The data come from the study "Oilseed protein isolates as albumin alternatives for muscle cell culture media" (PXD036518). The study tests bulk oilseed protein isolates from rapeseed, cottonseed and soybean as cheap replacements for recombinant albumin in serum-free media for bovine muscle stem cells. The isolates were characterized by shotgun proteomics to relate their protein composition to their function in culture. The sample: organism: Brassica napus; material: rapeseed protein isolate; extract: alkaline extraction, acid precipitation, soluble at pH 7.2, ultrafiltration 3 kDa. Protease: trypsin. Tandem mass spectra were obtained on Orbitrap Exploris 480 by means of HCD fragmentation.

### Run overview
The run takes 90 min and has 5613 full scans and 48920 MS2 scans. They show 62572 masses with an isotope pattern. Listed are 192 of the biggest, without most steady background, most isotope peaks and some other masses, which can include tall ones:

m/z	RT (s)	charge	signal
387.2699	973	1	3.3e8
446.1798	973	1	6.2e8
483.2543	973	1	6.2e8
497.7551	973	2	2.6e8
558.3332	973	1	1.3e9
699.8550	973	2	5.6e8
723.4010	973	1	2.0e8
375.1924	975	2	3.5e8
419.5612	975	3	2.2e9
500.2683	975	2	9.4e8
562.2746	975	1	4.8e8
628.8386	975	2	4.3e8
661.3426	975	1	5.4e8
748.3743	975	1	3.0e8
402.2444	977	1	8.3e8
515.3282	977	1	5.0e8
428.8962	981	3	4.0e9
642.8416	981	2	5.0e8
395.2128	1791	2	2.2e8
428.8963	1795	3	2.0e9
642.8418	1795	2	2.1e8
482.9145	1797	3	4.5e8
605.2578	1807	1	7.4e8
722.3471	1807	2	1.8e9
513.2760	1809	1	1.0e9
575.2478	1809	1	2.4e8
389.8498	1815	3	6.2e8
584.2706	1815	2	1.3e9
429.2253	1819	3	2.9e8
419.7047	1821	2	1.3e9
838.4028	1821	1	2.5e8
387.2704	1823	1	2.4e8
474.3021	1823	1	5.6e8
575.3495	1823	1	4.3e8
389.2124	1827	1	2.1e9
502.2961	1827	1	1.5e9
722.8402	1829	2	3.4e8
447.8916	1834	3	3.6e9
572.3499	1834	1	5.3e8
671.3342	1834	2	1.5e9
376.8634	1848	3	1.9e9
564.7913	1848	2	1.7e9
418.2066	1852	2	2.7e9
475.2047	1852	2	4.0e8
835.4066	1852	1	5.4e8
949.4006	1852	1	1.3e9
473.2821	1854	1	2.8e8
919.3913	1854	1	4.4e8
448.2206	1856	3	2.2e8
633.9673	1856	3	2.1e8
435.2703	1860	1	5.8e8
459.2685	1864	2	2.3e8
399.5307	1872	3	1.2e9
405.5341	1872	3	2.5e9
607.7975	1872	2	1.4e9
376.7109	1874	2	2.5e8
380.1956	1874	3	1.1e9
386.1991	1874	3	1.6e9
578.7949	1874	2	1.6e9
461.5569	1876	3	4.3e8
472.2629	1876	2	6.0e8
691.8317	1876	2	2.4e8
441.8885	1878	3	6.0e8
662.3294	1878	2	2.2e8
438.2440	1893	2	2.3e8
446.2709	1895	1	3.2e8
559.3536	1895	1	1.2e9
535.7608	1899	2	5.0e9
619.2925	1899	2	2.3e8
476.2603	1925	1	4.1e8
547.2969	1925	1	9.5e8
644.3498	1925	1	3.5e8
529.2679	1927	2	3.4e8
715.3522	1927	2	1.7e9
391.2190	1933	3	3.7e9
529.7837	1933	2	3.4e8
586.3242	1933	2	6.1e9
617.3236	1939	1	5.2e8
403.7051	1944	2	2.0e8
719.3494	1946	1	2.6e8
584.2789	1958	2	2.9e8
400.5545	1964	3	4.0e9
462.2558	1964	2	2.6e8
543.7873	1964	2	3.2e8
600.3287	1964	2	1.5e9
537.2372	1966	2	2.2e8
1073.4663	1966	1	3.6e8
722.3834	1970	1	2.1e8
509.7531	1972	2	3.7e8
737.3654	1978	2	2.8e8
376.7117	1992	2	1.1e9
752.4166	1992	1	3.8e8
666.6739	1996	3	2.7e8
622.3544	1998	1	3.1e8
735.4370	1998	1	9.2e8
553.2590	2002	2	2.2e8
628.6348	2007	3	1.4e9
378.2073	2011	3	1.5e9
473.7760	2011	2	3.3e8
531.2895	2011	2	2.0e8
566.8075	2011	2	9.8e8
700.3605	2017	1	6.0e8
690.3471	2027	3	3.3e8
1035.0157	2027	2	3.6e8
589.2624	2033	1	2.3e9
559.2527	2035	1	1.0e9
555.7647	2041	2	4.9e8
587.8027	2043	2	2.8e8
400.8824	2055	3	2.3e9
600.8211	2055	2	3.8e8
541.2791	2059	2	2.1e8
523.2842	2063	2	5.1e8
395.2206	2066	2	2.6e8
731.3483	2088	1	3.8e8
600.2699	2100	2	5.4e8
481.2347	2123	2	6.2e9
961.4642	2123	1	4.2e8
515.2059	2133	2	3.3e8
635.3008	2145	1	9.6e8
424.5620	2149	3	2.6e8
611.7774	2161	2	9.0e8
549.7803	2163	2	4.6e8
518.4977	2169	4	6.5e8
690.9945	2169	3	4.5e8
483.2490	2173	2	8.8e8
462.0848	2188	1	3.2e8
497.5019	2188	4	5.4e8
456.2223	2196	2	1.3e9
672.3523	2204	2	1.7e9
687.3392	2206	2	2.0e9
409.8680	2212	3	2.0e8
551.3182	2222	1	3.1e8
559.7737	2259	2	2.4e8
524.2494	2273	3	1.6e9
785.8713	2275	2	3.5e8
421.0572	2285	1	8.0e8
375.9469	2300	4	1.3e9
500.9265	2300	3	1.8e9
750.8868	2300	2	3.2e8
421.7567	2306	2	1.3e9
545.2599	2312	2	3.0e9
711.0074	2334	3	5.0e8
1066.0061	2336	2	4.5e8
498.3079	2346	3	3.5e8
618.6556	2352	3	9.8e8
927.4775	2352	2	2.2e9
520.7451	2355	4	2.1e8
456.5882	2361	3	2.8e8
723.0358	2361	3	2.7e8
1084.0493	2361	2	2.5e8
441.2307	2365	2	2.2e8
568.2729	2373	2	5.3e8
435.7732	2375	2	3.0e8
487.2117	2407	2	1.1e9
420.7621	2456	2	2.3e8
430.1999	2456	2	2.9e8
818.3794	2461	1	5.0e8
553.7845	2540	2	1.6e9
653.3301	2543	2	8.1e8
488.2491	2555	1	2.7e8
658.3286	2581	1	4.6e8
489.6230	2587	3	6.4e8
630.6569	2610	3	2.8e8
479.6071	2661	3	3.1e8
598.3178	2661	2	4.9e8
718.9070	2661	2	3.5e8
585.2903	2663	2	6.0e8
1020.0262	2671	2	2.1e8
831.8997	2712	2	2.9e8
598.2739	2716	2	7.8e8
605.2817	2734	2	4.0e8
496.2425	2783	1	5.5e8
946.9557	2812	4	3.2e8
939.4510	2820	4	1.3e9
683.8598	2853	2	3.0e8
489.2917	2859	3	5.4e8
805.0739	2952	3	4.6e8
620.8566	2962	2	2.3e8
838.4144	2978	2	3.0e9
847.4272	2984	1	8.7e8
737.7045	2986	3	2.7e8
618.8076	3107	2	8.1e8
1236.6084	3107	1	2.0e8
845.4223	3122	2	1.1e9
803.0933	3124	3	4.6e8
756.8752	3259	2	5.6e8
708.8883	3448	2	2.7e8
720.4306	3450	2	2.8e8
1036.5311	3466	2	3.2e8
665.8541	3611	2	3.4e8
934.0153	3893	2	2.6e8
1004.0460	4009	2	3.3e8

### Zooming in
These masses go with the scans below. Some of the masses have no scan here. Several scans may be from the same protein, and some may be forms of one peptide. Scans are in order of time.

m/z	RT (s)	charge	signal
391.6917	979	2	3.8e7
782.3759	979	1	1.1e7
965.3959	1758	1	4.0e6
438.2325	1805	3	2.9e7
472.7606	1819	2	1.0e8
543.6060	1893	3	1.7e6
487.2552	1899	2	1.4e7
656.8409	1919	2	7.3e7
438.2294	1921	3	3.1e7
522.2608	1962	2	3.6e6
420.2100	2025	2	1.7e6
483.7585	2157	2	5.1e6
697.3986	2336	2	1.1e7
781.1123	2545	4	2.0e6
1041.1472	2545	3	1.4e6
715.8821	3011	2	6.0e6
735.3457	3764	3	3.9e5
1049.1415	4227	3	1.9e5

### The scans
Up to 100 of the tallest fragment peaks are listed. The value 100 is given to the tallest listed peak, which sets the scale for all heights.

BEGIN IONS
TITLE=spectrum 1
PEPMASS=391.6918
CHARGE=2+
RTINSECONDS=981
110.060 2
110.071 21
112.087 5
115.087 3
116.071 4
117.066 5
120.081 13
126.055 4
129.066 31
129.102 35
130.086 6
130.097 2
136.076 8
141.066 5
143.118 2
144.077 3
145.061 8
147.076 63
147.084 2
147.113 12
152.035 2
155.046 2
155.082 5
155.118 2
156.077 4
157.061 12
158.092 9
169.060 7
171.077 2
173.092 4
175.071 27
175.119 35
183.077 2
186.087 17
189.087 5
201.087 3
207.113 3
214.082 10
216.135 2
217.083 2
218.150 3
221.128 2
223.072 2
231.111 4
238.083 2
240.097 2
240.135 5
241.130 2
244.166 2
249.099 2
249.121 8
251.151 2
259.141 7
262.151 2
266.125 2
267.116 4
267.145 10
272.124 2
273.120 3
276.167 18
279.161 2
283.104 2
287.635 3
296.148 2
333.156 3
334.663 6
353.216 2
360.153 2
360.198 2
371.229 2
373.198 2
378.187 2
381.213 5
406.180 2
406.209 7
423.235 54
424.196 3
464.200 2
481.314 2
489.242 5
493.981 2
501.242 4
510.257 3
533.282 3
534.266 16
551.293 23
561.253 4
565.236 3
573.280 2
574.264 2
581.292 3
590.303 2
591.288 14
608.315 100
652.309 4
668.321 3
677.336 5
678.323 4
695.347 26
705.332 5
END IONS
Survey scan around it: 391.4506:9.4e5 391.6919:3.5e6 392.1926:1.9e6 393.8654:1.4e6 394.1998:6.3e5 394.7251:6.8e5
What each peak is: 175.12 y1 | 276.17 y2 | 423.24 y3 | 551.29 y4 | 608.32 y5 | 695.35 y6 | 175.07 b2 | 360.15 b4 | 158.09 y1-17 | 259.14 y2-17 | 406.21 y3-17 | 533.28 y4-18 | 534.27 y4-17 | 267.15 y4-18^2 | 590.30 y5-18 | 591.29 y5-17 | 296.15 y5-17^2 | 677.34 y6-18 | 678.32 y6-17 | 157.06 b2-18 | 214.08 b3-18 | 147.08 a2 | 117.07 int SG-28 | 145.06 int SG | 186.09 int GQ | 273.12 int SGQ | 333.16 int GQF | 112.09 imm(R-17) | 120.08 imm(F)
Leading candidate: SSGQFTR
Confidence in the match: confident, 99%
From: SHSP domain-containing protein (HID58_090359, A0ABQ7X1U9)

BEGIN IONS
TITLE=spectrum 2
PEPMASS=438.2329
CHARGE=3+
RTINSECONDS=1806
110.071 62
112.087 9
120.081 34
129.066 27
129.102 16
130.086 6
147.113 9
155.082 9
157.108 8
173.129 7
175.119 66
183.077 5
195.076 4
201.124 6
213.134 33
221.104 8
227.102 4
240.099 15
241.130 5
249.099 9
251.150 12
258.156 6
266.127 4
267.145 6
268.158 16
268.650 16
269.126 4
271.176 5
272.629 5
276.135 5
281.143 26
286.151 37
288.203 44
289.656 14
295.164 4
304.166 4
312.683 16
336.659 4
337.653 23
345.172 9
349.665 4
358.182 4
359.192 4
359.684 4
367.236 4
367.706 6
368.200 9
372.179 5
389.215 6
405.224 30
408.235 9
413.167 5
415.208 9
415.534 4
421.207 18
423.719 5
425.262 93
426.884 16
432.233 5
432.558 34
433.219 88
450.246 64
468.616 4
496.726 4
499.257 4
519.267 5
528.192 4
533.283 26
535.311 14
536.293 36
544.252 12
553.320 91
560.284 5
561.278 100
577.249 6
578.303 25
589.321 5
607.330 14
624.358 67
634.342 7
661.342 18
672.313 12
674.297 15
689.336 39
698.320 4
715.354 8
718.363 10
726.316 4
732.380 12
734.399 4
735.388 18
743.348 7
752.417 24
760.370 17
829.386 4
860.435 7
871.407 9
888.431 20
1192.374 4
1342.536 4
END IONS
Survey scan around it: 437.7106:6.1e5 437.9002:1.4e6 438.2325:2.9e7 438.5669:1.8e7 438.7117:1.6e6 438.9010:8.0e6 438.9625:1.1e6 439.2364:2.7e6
What each peak is: 175.12 y1 | 288.20 y2 | 425.26 y3 | 213.13 y3^2 | 553.32 y4 | 624.36 y5 | 312.68 y5^2 | 752.42 y6 | 286.15 b2 | 433.22 b3 | 561.28 b4 | 281.14 b4^2 | 689.34 b5 | 345.17 b5^2 | 760.37 b6 | 888.43 b7 | 157.11 y1-18 | 271.18 y2-17 | 408.24 y3-17 | 535.31 y4-18 | 536.29 y4-17 | 268.65 y4-17^2 | 607.33 y5-17 | 304.17 y5-17^2 | 735.39 y6-17 | 368.20 y6-17^2 | 269.13 b2-17 | 415.21 b3-18 | 544.25 b4-17 | 272.63 b4-17^2 | 672.31 b5-17 | 336.66 b5-17^2 | 743.35 b6-17 | 372.18 b6-17^2 | 871.41 b7-17 | 258.16 a2 | 405.22 a3 | 533.28 a4 | 661.34 a5 | 732.38 a6 | 860.44 a7 | 432.23 parent-18^3 | 432.56 parent-17^3 | 251.15 int HL | 266.13 int QH | 276.14 int FQ | 450.25 int AQHL | 110.07 imm(H) | 112.09 imm(R-17) | 120.08 imm(F)
Leading candidate: REFQQAQHLR
Confidence in the match: confident, 99%
From: hypothetical protein (BnaA03g48460D, A0A078I987)

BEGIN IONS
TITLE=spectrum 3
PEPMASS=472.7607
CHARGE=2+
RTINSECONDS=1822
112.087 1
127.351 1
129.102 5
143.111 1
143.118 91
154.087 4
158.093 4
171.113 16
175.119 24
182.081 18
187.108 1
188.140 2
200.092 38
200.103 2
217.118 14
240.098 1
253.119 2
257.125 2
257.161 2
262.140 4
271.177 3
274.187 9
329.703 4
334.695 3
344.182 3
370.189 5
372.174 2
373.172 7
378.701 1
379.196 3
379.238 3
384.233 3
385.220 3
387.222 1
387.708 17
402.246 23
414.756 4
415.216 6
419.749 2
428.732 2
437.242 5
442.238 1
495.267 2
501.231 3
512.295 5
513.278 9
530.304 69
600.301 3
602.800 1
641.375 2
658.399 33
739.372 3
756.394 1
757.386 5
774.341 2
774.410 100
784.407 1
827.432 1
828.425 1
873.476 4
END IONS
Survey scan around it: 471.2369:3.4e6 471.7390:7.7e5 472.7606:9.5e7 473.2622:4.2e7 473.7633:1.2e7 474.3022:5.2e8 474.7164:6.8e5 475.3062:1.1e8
What each peak is: none made
Leading candidate: no reliable match

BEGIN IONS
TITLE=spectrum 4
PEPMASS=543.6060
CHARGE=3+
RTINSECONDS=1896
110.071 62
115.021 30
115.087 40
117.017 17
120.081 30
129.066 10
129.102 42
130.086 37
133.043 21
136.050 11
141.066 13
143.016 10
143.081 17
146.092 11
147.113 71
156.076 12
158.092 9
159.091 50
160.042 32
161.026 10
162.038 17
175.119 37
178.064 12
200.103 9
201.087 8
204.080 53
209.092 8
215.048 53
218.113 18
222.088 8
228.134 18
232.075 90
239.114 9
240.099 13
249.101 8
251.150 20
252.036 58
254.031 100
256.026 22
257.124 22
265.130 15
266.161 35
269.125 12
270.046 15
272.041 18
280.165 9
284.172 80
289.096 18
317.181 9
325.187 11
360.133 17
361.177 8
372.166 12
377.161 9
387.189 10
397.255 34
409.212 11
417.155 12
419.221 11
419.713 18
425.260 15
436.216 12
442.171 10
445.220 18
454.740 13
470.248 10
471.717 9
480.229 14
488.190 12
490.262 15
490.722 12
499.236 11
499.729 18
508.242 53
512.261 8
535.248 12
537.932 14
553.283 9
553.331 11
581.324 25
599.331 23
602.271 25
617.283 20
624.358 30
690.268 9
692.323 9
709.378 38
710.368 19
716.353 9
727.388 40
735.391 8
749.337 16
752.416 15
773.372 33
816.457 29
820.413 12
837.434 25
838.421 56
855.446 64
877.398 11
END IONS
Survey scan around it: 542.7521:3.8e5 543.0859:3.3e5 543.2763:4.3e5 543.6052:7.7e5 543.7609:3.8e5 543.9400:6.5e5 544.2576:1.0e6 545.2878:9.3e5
Against scan 2, the neutral mass is about 316.12 Da heavier. The peaks in common include that scan's y1, y3, y4, y5 and y6. Moved by the same mass: that scan's b2 to 602.27 (b4 here), b3 to 749.34 (b5 here), b4 to 877.40 (b6 here).
What each peak is: 175.12 y1 | 425.26 y3 | 553.33 y4 | 624.36 y5 | 752.42 y6 | 602.27 b4 | 749.34 b5 | 877.40 b6 | 158.09 y1-17 | 735.39 y6-17 | 133.04 a1 | 537.93 parent-17^3 | 110.07 imm(H) | 120.08 imm(F)
Leading candidate: C(+57.02)RREFQQAQHLR
Confidence in the match: leaning, 70%
From: hypothetical protein (BnaA03g48460D, A0A078I987), if the peptide is right

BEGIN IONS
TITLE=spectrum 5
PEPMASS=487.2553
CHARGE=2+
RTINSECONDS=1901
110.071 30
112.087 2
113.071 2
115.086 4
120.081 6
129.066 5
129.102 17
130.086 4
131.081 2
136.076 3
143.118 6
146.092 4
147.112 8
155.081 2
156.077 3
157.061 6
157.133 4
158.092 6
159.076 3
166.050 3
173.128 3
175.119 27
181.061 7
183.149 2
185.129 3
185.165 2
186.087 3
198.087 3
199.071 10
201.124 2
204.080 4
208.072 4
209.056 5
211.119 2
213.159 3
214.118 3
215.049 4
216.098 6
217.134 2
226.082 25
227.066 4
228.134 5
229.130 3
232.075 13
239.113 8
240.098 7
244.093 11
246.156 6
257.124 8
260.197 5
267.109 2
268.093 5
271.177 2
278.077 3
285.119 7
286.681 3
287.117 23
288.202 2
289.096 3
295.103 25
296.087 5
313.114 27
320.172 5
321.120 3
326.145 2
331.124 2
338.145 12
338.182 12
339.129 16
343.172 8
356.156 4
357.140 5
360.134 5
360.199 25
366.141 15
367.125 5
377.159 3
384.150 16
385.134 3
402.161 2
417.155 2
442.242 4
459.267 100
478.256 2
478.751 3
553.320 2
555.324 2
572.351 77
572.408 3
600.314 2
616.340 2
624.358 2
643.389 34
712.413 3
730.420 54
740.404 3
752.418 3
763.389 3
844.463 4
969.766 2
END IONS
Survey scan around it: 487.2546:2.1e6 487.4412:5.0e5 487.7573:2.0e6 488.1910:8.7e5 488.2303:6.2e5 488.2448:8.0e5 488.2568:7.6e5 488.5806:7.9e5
What each peak is: 175.12 y1 | 246.16 y2 | 360.20 y3 | 459.27 y4 | 572.35 y5 | 286.68 y5^2 | 643.39 y6 | 730.42 y7 | 844.46 y8 | 244.09 b2 | 331.12 b3 | 402.16 b4 | 158.09 y1-17 | 229.13 y2-17 | 343.17 y3-17 | 442.24 y4-17 | 555.32 y5-17 | 712.41 y7-18 | 226.08 b2-18 | 227.07 b2-17 | 313.11 b3-18 | 384.15 b4-18 | 385.13 b4-17 | 216.10 a2 | 478.26 parent-18^2 | 131.08 int SA-28 | 157.13 int AI-28 | 159.08 int SA | 185.13 int AI | 185.17 int IV-28 | 186.09 int NA | 213.16 int IV | 214.12 int VN | 112.09 imm(R-17)
Leading candidate: ENSAIVNAR
Confidence in the match: confident, 99%
From: SHSP domain-containing protein (HID58_090359, A0ABQ7X1U9)

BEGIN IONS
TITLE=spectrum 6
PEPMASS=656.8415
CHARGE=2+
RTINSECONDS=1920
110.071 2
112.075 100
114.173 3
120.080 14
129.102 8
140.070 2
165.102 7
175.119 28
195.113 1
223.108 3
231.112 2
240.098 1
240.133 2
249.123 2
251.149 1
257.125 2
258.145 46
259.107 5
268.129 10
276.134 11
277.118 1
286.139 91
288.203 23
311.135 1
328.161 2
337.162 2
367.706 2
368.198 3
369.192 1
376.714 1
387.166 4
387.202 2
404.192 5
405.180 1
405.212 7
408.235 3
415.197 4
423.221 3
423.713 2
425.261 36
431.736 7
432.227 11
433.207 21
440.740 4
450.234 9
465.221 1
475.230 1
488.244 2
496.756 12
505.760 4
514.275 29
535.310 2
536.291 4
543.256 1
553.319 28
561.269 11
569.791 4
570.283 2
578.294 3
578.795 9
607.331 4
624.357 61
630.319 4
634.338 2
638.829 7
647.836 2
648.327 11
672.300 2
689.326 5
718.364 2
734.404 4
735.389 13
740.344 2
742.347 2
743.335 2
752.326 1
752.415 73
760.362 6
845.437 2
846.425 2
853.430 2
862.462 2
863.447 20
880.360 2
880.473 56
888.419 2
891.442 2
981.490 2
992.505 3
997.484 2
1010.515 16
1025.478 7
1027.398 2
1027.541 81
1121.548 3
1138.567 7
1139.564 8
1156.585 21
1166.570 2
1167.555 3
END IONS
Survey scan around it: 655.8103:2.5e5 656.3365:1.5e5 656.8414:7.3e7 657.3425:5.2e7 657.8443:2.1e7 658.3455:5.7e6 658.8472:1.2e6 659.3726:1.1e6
Same neutral mass as scan 2, in a different charge state, but 2 min later. Shared peaks include that scan's y1, y2, y3, y4, y5 and y6.
What each peak is: 175.12 y1 | 288.20 y2 | 425.26 y3 | 553.32 y4 | 624.36 y5 | 752.42 y6 | 376.71 y6^2 | 880.47 y7 | 440.74 y7^2 | 1027.54 y8 | 514.28 y8^2 | 1156.59 y9 | 578.80 y9^2 | 1138.57 b9 | 569.79 b9^2 | 408.24 y3-17 | 535.31 y4-18 | 536.29 y4-17 | 607.33 y5-17 | 735.39 y6-17 | 368.20 y6-17^2 | 863.45 y7-17 | 432.23 y7-17^2 | 1010.52 y8-17 | 505.76 y8-17^2 | 1139.56 y9-17 | 570.28 y9-17^2 | 1121.55 b9-17 | 647.84 parent-18^2 | 648.33 parent-17^2 | 249.12 int EF-28 | 251.15 int HL | 257.13 int QQ | 259.11 int EF-18 | 276.13 int FQ | 277.12 int EF | 328.16 int QQA | 337.16 int AQH | 404.19 int FQQ | 465.22 int QAQH | 475.23 int FQQA | 110.07 imm(H) | 120.08 imm(F)
Leading candidate: REFQQAQHLR
Confidence in the match: fairly confident, 90%
From: hypothetical protein (BnaA03g48460D, A0A078I987)

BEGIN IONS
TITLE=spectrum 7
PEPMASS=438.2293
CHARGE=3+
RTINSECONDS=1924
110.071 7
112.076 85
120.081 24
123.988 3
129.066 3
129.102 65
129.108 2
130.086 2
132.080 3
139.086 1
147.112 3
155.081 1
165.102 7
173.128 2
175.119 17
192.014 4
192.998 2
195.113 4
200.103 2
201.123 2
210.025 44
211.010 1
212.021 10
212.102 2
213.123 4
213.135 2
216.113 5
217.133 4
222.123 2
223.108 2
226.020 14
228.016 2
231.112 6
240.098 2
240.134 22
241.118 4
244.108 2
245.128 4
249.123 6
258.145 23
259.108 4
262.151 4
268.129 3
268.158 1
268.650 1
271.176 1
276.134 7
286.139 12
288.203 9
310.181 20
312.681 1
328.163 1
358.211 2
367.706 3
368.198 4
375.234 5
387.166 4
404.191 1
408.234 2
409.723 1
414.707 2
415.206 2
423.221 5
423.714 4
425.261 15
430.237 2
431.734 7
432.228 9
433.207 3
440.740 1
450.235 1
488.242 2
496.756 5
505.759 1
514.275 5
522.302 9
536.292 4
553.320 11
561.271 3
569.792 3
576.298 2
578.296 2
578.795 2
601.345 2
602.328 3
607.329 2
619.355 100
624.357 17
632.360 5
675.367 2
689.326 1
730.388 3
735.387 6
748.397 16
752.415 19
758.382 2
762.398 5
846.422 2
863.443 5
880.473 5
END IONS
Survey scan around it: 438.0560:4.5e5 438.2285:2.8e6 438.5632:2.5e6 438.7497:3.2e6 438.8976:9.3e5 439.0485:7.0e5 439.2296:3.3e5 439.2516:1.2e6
Same neutral mass as scan 6, at another charge and at about the same time. Shared peaks include scan 6's y3, y4, y5, y6, y7, y7^2, y8^2 and y9^2.
What each peak is: 175.12 y1 | 288.20 y2 | 425.26 y3 | 213.14 y3^2 | 553.32 y4 | 624.36 y5 | 312.68 y5^2 | 752.42 y6 | 880.47 y7 | 440.74 y7^2 | 514.28 y8^2 | 578.80 y9^2 | 569.79 b9^2 | 271.18 y2-17 | 408.23 y3-17 | 536.29 y4-17 | 268.65 y4-17^2 | 607.33 y5-17 | 735.39 y6-17 | 368.20 y6-17^2 | 863.44 y7-17 | 505.76 y8-17^2 | 415.21 b3-18 | 432.23 parent-18^3 | 328.16 int QQA | 404.19 int FQQ | 110.07 imm(H) | 120.08 imm(F)
Leading candidate: REFQQAQHLR
Confidence in the match: fairly confident, 90%
From: hypothetical protein (BnaA03g48460D, A0A078I987)

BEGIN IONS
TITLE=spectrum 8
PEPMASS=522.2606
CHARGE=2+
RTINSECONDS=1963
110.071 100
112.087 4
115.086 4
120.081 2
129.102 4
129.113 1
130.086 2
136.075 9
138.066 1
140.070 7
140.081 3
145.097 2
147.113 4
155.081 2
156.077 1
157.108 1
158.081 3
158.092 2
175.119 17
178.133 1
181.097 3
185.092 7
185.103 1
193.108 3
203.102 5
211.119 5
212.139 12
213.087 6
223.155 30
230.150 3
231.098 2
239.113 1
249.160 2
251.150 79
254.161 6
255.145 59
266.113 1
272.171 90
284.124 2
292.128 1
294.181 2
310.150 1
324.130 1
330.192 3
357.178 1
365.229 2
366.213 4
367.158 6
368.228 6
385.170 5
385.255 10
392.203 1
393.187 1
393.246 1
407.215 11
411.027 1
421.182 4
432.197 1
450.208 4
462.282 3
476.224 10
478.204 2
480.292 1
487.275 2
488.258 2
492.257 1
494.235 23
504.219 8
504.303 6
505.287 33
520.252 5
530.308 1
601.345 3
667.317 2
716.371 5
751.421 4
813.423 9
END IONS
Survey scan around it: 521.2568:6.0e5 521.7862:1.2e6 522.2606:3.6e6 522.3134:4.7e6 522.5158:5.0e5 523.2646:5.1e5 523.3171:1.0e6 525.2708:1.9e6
What each peak is: 147.11 y1 | 294.18 y2 | 393.25 y3 | 530.31 y4 | 601.35 y5 | 716.37 y6 | 813.42 y7 | 407.22 y7^2 | 231.10 b2 | 129.10 y1-18 | 130.09 y1-17 | 213.09 b2-18 | 203.10 a2 | 284.12 int PDA | 324.13 int DAH | 385.17 int TPDA | 421.18 int PDAH | 520.25 int PDAHV | 667.32 int PDAHVF | 110.07 imm(H) | 120.08 imm(F)
Leading candidate: ETPDAHVFK
Confidence in the match: fairly confident, 95%
From: SHSP domain-containing protein (HID58_090359, A0ABQ7X1U9)

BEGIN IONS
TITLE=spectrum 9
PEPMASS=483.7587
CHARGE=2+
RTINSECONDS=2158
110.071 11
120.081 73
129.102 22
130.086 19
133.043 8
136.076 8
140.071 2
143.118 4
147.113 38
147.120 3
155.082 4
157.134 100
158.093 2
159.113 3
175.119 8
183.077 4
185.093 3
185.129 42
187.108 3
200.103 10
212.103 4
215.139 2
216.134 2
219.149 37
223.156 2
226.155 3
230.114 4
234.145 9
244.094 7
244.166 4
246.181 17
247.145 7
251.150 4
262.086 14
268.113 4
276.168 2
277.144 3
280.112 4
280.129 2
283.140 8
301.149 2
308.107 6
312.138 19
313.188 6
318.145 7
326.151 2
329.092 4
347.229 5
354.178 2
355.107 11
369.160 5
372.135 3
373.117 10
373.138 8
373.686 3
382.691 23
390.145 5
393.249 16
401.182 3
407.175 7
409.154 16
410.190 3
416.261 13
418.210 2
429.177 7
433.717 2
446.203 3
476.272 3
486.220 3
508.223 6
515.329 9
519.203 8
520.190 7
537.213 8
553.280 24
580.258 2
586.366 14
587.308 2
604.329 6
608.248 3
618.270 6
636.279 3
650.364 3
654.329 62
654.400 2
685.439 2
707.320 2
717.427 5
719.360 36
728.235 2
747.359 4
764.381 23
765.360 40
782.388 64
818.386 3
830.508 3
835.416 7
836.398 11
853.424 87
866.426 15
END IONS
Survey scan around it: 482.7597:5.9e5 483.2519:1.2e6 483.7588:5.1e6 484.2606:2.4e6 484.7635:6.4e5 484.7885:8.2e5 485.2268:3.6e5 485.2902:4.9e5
What each peak is: 147.11 y1 | 246.18 y2 | 393.25 y3 | 553.28 y4 | 277.14 y4^2 | 654.33 y5 | 782.39 y6 | 853.42 y7 | 185.13 b2 | 313.19 b3 | 129.10 y1-18 | 130.09 y1-17 | 764.38 y6-18 | 765.36 y6-17 | 382.69 y6-18^2 | 835.42 y7-18 | 836.40 y7-17 | 418.21 y7-18^2 | 157.13 a2 | 200.10 int AQ | 212.10 int QT-18 | 230.11 int QT | 262.09 int TC(+57.02) | 280.11 int C(+57.02)F-28 | 283.14 int AQT-18 | 301.15 int AQT | 308.11 int C(+57.02)F | 372.14 int QTC(+57.02)-18 | 390.15 int QTC(+57.02) | 407.18 int C(+57.02)FV | 409.15 int TC(+57.02)F | 508.22 int TC(+57.02)FV | 537.21 int QTC(+57.02)F | 120.08 imm(F) | 133.04 imm(C(cam))
Leading candidate: LAQTC(+57.02)FVK
Confidence in the match: confident, 99%
From: SHSP domain-containing protein (HID58_090359, A0ABQ7X1U9)
Probably mixed in: VFDQEISK (2+), giving 234.15 y2 | 247.15 b2 | 347.23 y3 | 476.27 y4 | 604.33 y5 | 719.36 y6 | 866.43 y7

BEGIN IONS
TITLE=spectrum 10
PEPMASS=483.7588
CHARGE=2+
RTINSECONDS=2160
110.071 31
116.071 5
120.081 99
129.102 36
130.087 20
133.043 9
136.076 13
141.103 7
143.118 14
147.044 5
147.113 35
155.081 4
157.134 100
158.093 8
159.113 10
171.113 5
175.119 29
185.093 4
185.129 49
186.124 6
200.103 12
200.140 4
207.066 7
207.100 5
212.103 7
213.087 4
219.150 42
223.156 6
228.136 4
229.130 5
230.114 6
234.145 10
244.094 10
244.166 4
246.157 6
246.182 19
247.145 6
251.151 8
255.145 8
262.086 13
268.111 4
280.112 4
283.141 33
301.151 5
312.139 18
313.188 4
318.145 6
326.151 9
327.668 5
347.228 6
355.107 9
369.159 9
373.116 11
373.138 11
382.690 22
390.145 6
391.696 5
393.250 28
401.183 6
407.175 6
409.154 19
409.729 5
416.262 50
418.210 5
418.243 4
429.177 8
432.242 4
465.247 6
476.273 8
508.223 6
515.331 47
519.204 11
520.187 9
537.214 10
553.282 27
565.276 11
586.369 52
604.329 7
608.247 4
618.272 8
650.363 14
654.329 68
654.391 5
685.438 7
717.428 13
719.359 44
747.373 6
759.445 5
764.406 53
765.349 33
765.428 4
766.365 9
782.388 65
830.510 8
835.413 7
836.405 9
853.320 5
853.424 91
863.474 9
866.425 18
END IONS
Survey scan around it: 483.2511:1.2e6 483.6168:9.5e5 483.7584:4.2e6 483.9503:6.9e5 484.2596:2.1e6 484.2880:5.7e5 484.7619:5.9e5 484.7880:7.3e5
The same precursor as scan 9 and at about the same time. The peaks in common include scan 9's b3, y1, y2, y3, y4, y5, y6 and y7.
What each peak is: 147.11 y1 | 246.18 y2 | 393.25 y3 | 553.28 y4 | 654.33 y5 | 327.67 y5^2 | 782.39 y6 | 391.70 y6^2 | 853.42 y7 | 185.13 b2 | 313.19 b3 | 129.10 y1-18 | 130.09 y1-17 | 382.69 y6-18^2 | 835.41 y7-18 | 836.41 y7-17 | 418.21 y7-18^2 | 157.13 a2 | 200.10 int AQ | 212.10 int QT-18 | 230.11 int QT | 262.09 int TC(+57.02) | 283.14 int AQT-18 | 301.15 int AQT | 390.15 int QTC(+57.02) | 407.18 int C(+57.02)FV | 409.15 int TC(+57.02)F | 508.22 int TC(+57.02)FV | 537.21 int QTC(+57.02)F | 120.08 imm(F) | 133.04 imm(C(cam))
Leading candidate: LAQTC(+57.02)FVK
Confidence in the match: confident, 99%
From: SHSP domain-containing protein (HID58_090359, A0ABQ7X1U9)
Probably mixed in: VFDQEISK (2+), giving 234.15 y2 | 247.15 b2 | 347.23 y3 | 476.27 y4 | 604.33 y5 | 719.36 y6 | 866.43 y7

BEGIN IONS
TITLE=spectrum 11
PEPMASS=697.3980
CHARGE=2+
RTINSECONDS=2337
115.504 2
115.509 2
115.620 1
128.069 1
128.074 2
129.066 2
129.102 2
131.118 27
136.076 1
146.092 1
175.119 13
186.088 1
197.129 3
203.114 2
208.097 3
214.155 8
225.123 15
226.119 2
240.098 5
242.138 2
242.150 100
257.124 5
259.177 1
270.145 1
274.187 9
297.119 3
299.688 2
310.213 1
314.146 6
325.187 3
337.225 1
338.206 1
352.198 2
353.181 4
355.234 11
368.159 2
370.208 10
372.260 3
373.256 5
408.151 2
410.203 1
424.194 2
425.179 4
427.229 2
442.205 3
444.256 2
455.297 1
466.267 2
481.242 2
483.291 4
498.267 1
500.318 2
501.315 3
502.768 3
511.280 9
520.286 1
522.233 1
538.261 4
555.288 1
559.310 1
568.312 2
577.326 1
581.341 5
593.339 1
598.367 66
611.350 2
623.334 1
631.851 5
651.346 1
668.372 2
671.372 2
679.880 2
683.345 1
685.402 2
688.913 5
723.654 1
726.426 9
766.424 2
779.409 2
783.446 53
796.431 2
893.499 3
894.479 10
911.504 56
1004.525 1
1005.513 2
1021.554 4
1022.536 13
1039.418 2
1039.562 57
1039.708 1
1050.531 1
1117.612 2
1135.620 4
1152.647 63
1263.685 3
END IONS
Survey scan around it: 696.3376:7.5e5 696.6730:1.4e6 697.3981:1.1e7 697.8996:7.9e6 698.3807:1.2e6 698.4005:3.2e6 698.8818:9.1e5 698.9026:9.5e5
What each peak is: 175.12 y1 | 274.19 y2 | 373.26 y3 | 501.32 y4 | 598.37 y5 | 726.43 y6 | 783.45 y7 | 911.50 y8 | 1039.56 y9 | 520.29 y9^2 | 1152.65 y10 | 242.15 b2 | 355.23 b3 | 483.29 b4 | 611.35 b5 | 668.37 b6 | 796.43 b7 | 581.34 y5-17 | 766.42 y7-17 | 894.48 y8-17 | 1022.54 y9-17 | 1135.62 y10-17 | 568.31 y10-17^2 | 1263.69 y11-17 | 225.12 b2-17 | 337.23 b3-18 | 338.21 b3-17 | 466.27 b4-17 | 593.34 b5-18 | 651.35 b6-17 | 779.41 b7-17 | 214.16 a2 | 455.30 a4 | 186.09 int QG | 226.12 int QP | 257.12 int QQ | 314.15 int QQG | 325.19 int PQV | 370.21 int QIQ | 427.23 int IQQG | 442.21 int QQGQ | 498.27 int QIQQ
Leading candidate: LQIQQGQPQVVR
Confidence in the match: confident, 99%
From: hypothetical protein (BnaA03g48460D, A0A078I987)

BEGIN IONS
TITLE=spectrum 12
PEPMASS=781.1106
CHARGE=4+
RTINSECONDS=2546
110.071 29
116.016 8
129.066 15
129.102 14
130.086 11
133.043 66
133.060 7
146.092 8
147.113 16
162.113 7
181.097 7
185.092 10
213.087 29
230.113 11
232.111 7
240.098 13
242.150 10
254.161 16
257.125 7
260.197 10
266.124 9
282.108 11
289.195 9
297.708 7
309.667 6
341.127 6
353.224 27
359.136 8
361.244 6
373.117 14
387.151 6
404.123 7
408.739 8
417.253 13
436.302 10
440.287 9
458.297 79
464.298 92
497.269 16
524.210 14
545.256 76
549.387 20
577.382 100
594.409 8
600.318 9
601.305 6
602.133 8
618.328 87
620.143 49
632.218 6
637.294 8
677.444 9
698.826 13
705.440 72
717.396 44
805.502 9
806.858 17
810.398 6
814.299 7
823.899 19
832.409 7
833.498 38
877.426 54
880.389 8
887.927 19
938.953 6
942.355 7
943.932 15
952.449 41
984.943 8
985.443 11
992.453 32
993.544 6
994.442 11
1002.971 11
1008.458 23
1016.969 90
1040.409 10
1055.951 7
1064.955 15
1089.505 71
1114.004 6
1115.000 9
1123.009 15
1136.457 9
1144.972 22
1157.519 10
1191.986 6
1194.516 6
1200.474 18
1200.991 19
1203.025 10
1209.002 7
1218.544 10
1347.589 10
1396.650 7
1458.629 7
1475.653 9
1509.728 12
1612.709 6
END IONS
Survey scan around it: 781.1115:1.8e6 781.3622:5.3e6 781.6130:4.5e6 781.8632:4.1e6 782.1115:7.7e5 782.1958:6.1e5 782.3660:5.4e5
What each peak is: 147.11 y1 | 260.20 y2 | 361.24 y3 | 458.30 y4 | 618.33 y5 | 309.67 y5^2 | 717.40 y6 | 877.43 y7 | 992.45 y8 | 1089.51 y9 | 545.26 y9^2 | 1218.54 y10 | 1347.59 y11 | 1475.65 y12 | 1612.71 y13 | 806.86 y13^2 | 984.94 y16^2 | 1064.96 y17^2 | 1144.97 y18^2 | 1209.00 y19^2 | 254.16 b2 | 464.30 b4 | 577.38 b5 | 289.20 b5^2 | 705.44 b6 | 353.22 b6^2 | 833.50 b7 | 417.25 b7^2 | 497.27 b8^2 | 1396.65 b11 | 698.83 b11^2 | 1509.73 b12 | 823.90 b13^2 | 887.93 b14^2 | 952.45 b15^2 | 1016.97 b16^2 | 1123.01 b18^2 | 1203.03 b19^2 | 129.10 y1-18 | 130.09 y1-17 | 440.29 y4-18 | 600.32 y5-18 | 601.31 y5-17 | 1458.63 y12-17 | 1055.95 y17-18^2 | 1136.46 y18-17^2 | 408.74 b7-17^2 | 943.93 b15-17^2 | 1008.46 b16-17^2 | 1114.00 b18-18^2 | 1194.52 b19-17^2 | 436.30 a4 | 549.39 a5 | 677.44 a6 | 805.50 a7 | 185.09 int PD-28 | 213.09 int PD | 242.15 int LQ | 257.13 int QQ | 266.12 int HQ | 341.13 int C(+57.02)PT-18 | 359.14 int C(+57.02)PT | 373.12 int PDC(+57.02) | 387.15 int QEE | 404.12 int C(+57.02)NE | 524.21 int HQEE | 632.22 int PDC(+57.02)VC(+57.02) | 110.07 imm(H) | 133.04 imm(C(cam)) | 985.44 y16^2 isotope
Leading candidate: RPPLLQQC(+57.02)C(+57.02)NELHQEEPDC(+57.02)VC(+57.02)PTLK
Confidence in the match: confident, 99%
From: hypothetical protein (BnaA03g48460D, A0A078I987)

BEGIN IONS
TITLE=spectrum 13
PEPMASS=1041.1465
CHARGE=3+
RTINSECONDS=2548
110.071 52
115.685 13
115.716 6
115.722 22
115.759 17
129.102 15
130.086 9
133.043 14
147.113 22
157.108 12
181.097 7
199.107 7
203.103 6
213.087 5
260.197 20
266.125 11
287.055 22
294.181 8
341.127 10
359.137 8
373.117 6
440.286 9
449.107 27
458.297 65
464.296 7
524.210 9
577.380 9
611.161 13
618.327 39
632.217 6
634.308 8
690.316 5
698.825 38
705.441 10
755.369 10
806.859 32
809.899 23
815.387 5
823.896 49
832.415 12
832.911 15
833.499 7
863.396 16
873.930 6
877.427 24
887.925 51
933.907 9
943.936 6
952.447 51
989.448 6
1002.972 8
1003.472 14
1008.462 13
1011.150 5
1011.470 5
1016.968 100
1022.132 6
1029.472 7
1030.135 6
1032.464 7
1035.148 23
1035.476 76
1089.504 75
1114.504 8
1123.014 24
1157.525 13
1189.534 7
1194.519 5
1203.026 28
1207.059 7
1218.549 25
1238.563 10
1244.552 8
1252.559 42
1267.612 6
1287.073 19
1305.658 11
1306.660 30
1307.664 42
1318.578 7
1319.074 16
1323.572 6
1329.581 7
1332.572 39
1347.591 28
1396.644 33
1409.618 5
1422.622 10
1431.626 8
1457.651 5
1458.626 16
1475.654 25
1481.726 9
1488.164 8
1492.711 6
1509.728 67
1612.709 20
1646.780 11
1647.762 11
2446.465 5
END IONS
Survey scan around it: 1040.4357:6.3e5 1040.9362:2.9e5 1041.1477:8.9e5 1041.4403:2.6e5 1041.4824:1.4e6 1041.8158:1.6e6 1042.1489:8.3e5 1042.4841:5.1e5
The same neutral mass as scan 12, in a different charge state and at about the same time. Shared peaks include scan 12's y5, y7, y9, y10, y11, y12, y13 and y13^2.
What each peak is: 147.11 y1 | 260.20 y2 | 458.30 y4 | 618.33 y5 | 877.43 y7 | 1089.50 y9 | 1218.55 y10 | 1347.59 y11 | 1475.65 y12 | 1612.71 y13 | 806.86 y13^2 | 863.40 y14^2 | 1329.58 y21^2 | 464.30 b4 | 577.38 b5 | 705.44 b6 | 833.50 b7 | 1267.61 b10 | 634.31 b10^2 | 1396.64 b11 | 698.83 b11^2 | 1509.73 b12 | 755.37 b12^2 | 1646.78 b13 | 823.90 b13^2 | 887.93 b14^2 | 952.45 b15^2 | 1016.97 b16^2 | 1123.01 b18^2 | 1203.03 b19^2 | 1252.56 b20^2 | 1332.57 b21^2 | 1431.63 b23^2 | 1488.16 b24^2 | 129.10 y1-18 | 130.09 y1-17 | 440.29 y4-18 | 1457.65 y12-18 | 1458.63 y12-17 | 690.32 b11-17^2 | 1492.71 b12-17 | 815.39 b13-17^2 | 943.94 b15-17^2 | 1008.46 b16-17^2 | 1114.50 b18-17^2 | 1194.52 b19-17^2 | 1323.57 b21-18^2 | 1422.62 b23-18^2 | 1481.73 a12 | 1035.15 parent-18^3 | 1035.48 parent-17^3 | 181.10 int PT-18 | 199.11 int PT | 213.09 int PD | 266.13 int HQ | 341.13 int C(+57.02)PT-18 | 359.14 int C(+57.02)PT | 373.12 int PDC(+57.02) | 524.21 int HQEE | 632.22 int PDC(+57.02)VC(+57.02) | 110.07 imm(H) | 133.04 imm(C(cam))
Leading candidate: RPPLLQQC(+57.02)C(+57.02)NELHQEEPDC(+57.02)VC(+57.02)PTLK
Confidence in the match: confident, 99%
From: hypothetical protein (BnaA03g48460D, A0A078I987)

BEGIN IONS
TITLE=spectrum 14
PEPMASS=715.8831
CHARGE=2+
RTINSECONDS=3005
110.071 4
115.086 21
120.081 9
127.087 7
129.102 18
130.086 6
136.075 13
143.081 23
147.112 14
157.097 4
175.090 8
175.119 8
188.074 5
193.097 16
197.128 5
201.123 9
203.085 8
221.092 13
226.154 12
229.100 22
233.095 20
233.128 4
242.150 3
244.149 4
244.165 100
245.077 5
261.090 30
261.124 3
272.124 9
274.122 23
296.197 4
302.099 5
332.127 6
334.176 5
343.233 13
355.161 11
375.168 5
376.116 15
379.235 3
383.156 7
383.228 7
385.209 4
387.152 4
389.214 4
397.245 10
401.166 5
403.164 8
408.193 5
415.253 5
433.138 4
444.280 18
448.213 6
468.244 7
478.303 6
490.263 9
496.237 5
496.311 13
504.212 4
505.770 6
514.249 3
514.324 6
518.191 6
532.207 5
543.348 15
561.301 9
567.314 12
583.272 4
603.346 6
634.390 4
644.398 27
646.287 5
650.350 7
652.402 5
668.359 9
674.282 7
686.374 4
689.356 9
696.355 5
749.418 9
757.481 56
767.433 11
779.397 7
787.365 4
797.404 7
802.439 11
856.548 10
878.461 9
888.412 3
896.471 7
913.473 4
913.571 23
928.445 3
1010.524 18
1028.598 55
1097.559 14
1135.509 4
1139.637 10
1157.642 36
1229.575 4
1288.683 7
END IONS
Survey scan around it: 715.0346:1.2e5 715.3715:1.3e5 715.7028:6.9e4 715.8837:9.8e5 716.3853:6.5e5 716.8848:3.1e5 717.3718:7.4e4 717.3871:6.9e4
What each peak is: 147.11 y1 | 244.17 y2 | 343.23 y3 | 444.28 y4 | 543.35 y5 | 644.40 y6 | 757.48 y7 | 856.55 y8 | 913.57 y9 | 1028.60 y10 | 1157.64 y11 | 1288.68 y12 | 143.08 b2 | 274.12 b3 | 403.16 b4 | 518.19 b5 | 674.28 b7 | 787.37 b8 | 888.41 b9 | 129.10 y1-18 | 130.09 y1-17 | 226.15 y2-18 | 1139.64 y11-18 | 115.09 a2 | 375.17 a4 | 646.29 a7 | 157.10 int GV | 175.09 int AM-28 | 197.13 int VP | 201.12 int TV | 203.09 int AM | 233.10 int ME-28 | 245.08 int EN(+0.98) | 261.09 int ME | 272.12 int N(+0.98)GV | 302.10 int EN(+0.98)G | 332.13 int AME | 376.12 int MEN(+0.98) | 385.21 int N(+0.98)GVL | 397.25 int VTVP | 401.17 int EN(+0.98)GV | 415.25 int LTVT | 433.14 int MEN(+0.98)G
Leading candidate: AAMEN(+0.98)GVLTVTVPK
Confidence in the match: confident, 99%
From: SHSP domain-containing protein (HID58_090359, A0ABQ7X1U9)

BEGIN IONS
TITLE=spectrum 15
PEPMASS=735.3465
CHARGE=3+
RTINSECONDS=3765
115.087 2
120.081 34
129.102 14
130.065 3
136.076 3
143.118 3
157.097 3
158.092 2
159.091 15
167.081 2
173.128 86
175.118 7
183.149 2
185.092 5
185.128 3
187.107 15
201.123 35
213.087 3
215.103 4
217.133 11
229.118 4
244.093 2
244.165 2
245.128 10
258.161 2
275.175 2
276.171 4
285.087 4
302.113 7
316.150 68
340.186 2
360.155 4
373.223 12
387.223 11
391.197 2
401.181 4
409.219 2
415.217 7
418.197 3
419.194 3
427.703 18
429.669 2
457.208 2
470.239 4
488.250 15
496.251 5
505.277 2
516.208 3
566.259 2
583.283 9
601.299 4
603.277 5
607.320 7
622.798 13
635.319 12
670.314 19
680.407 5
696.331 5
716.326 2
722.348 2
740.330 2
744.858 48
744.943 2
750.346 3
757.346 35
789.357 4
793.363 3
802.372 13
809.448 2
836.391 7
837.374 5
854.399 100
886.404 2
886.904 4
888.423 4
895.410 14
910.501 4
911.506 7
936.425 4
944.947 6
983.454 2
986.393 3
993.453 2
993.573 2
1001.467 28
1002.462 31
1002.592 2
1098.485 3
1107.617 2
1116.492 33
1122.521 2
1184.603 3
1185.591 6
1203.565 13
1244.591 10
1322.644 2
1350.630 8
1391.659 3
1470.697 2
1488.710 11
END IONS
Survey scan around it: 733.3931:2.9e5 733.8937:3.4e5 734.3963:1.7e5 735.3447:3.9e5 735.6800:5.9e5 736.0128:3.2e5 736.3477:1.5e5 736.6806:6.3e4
What each peak is: 175.12 y1 | 409.22 y3 | 496.25 y4 | 583.28 y5 | 670.31 y6 | 757.35 y7 | 854.40 y8 | 427.70 y8^2 | 1001.47 y9 | 1116.49 y10 | 1244.59 y11 | 622.80 y11^2 | 1391.66 y12 | 696.33 y12^2 | 1488.71 y13 | 744.86 y13^2 | 802.37 y14^2 | 895.41 y15^2 | 944.95 y16^2 | 1002.46 y17^2 | 201.12 b2 | 316.15 b3 | 415.22 b4 | 601.30 b5 | 716.33 b6 | 1203.57 b10 | 1350.63 b11 | 158.09 y1-17 | 566.26 y5-17 | 836.39 y8-18 | 837.37 y8-17 | 419.19 y8-17^2 | 983.45 y9-18 | 1098.49 y10-18 | 1470.70 y13-18 | 793.36 y14-18^2 | 886.40 y15-18^2 | 886.90 y15-17^2 | 936.43 y16-17^2 | 993.45 y17-18^2 | 173.13 a2 | 387.22 a4 | 1322.64 a11 | 157.10 int PS-28 | 167.08 int PS-18 | 185.09 int PS | 187.11 int DV-28 | 213.09 int DP | 215.10 int DV | 217.13 int PF-28 | 229.12 int LD | 245.13 int PF | 276.17 int FK | 302.11 int WD | 360.16 int DPF | 373.22 int PFK | 391.20 int FKD | 401.18 int DVW | 488.25 int DPFK | 516.21 int DVWD | 635.32 int PFKDF | 120.08 imm(F) | 159.09 imm(W)
Leading candidate: SLDVWDPFKDFPSSSSFSR
Confidence in the match: confident, 99%
From: SHSP domain-containing protein (HID58_090359, A0ABQ7X1U9)

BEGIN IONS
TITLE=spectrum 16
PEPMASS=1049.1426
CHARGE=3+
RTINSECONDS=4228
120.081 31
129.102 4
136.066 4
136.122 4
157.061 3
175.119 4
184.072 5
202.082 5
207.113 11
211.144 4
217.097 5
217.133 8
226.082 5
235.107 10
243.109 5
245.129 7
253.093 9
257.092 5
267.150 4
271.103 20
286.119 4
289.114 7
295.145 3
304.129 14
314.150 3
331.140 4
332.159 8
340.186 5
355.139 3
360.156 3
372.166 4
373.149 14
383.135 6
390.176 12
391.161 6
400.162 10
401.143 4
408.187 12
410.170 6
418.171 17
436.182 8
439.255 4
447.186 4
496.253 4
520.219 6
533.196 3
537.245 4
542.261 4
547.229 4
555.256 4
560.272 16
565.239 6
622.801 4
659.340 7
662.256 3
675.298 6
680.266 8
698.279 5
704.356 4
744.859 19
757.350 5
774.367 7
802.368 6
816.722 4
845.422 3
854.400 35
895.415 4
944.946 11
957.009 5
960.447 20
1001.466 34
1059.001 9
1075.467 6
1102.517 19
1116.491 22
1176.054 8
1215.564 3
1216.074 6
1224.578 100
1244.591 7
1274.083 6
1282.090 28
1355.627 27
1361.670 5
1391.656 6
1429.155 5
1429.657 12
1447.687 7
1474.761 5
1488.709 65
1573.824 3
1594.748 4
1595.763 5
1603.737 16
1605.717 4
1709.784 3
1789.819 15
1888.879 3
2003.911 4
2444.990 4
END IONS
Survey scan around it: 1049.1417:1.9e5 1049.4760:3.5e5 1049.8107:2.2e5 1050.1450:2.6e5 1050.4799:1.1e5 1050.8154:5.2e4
Compared with scan 15, the neutral mass is about 941.39 Da heavier. Shared peaks include that scan's y11, y11^2, y12, y13, y13^2, y14^2, y15^2 and y16^2.
What each peak is: 175.12 y1 | 496.25 y4 | 757.35 y7 | 854.40 y8 | 1001.47 y9 | 1116.49 y10 | 1244.59 y11 | 622.80 y11^2 | 1391.66 y12 | 1488.71 y13 | 744.86 y13^2 | 1603.74 y14 | 802.37 y14^2 | 1789.82 y15 | 895.42 y15^2 | 1888.88 y16 | 944.95 y16^2 | 2003.91 y17 | 1059.00 y18^2 | 1102.52 y19^2 | 1176.05 y20^2 | 1224.58 y21^2 | 1355.63 y23^2 | 1429.16 y24^2 | 202.08 b3 | 289.11 b4 | 436.18 b5 | 698.28 b7 | 1215.56 y21-18^2 | 1216.07 y21-17^2 | 184.07 b3-18 | 271.10 b4-18 | 418.17 b5-18 | 565.24 b6-18 | 680.27 b7-18 | 408.19 a5 | 207.11 int SF-28 | 217.10 int SF-18 | 217.13 int PF-28 | 235.11 int SF | 245.13 int PF | 267.15 int FF-28 | 295.15 int FF | 314.15 int PFS-18 | 332.16 int PFS | 360.16 int FDP | 410.17 int FFD | 447.19 int DPFS | 560.27 int PFSLD | 659.34 int PFSLDV | 120.08 imm(F) | 1429.66 y24^2 isotope
Leading candidate: GGSSFFDPFSLDVWDPFKDFPSSSSFSR
Confidence in the match: confident, 99%
From: SHSP domain-containing protein (HID58_090359, A0ABQ7X1U9)

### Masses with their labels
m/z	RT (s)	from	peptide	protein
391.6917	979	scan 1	SSGQFTR	SHSP domain-containing protein (A0ABQ7X1U9)
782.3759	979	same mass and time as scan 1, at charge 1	SSGQFTR	SHSP domain-containing protein (A0ABQ7X1U9)
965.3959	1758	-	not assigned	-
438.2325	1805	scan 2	REFQQAQHLR	hypothetical protein (A0A078I987)
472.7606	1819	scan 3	not assigned	-
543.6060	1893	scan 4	C(+57.02)RREFQQAQHLR (uncertain)	hypothetical protein (A0A078I987), if the peptide is right
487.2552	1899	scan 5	ENSAIVNAR	SHSP domain-containing protein (A0ABQ7X1U9)
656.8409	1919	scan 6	REFQQAQHLR	hypothetical protein (A0A078I987)
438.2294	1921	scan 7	REFQQAQHLR	hypothetical protein (A0A078I987)
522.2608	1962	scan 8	ETPDAHVFK	SHSP domain-containing protein (A0ABQ7X1U9)
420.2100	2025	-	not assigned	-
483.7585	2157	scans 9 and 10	LAQTC(+57.02)FVK	SHSP domain-containing protein (A0ABQ7X1U9)
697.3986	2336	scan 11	LQIQQGQPQVVR	hypothetical protein (A0A078I987)
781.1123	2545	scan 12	RPPLLQQC(+57.02)C(+57.02)NELHQEEPDC(+57.02)VC(+57.02)PTLK	hypothetical protein (A0A078I987)
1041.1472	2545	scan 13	RPPLLQQC(+57.02)C(+57.02)NELHQEEPDC(+57.02)VC(+57.02)PTLK	hypothetical protein (A0A078I987)
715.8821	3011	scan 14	AAMEN(+0.98)GVLTVTVPK	SHSP domain-containing protein (A0ABQ7X1U9)
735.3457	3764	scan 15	SLDVWDPFKDFPSSSSFSR	SHSP domain-containing protein (A0ABQ7X1U9)
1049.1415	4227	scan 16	GGSSFFDPFSLDVWDPFKDFPSSSSFSR	SHSP domain-containing protein (A0ABQ7X1U9)

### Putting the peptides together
- Scans 1, 5, 8, 9, 10, 14, 15 and 16: 7 peptides of SHSP domain-containing protein (HID58_090359, A0ABQ7X1U9). These scans cover residues 68-75, 121-157, 162-170, 214-220 and 235-248 of its 449 residues.
- Scans 2, 6, 7, 11, 12 and 13: 3 peptides of hypothetical protein (BnaA03g48460D, A0A078I987). These scans cover residues 50-59, 96-120 and 128-139 of its 173 residues. Scan 4 may belong here too.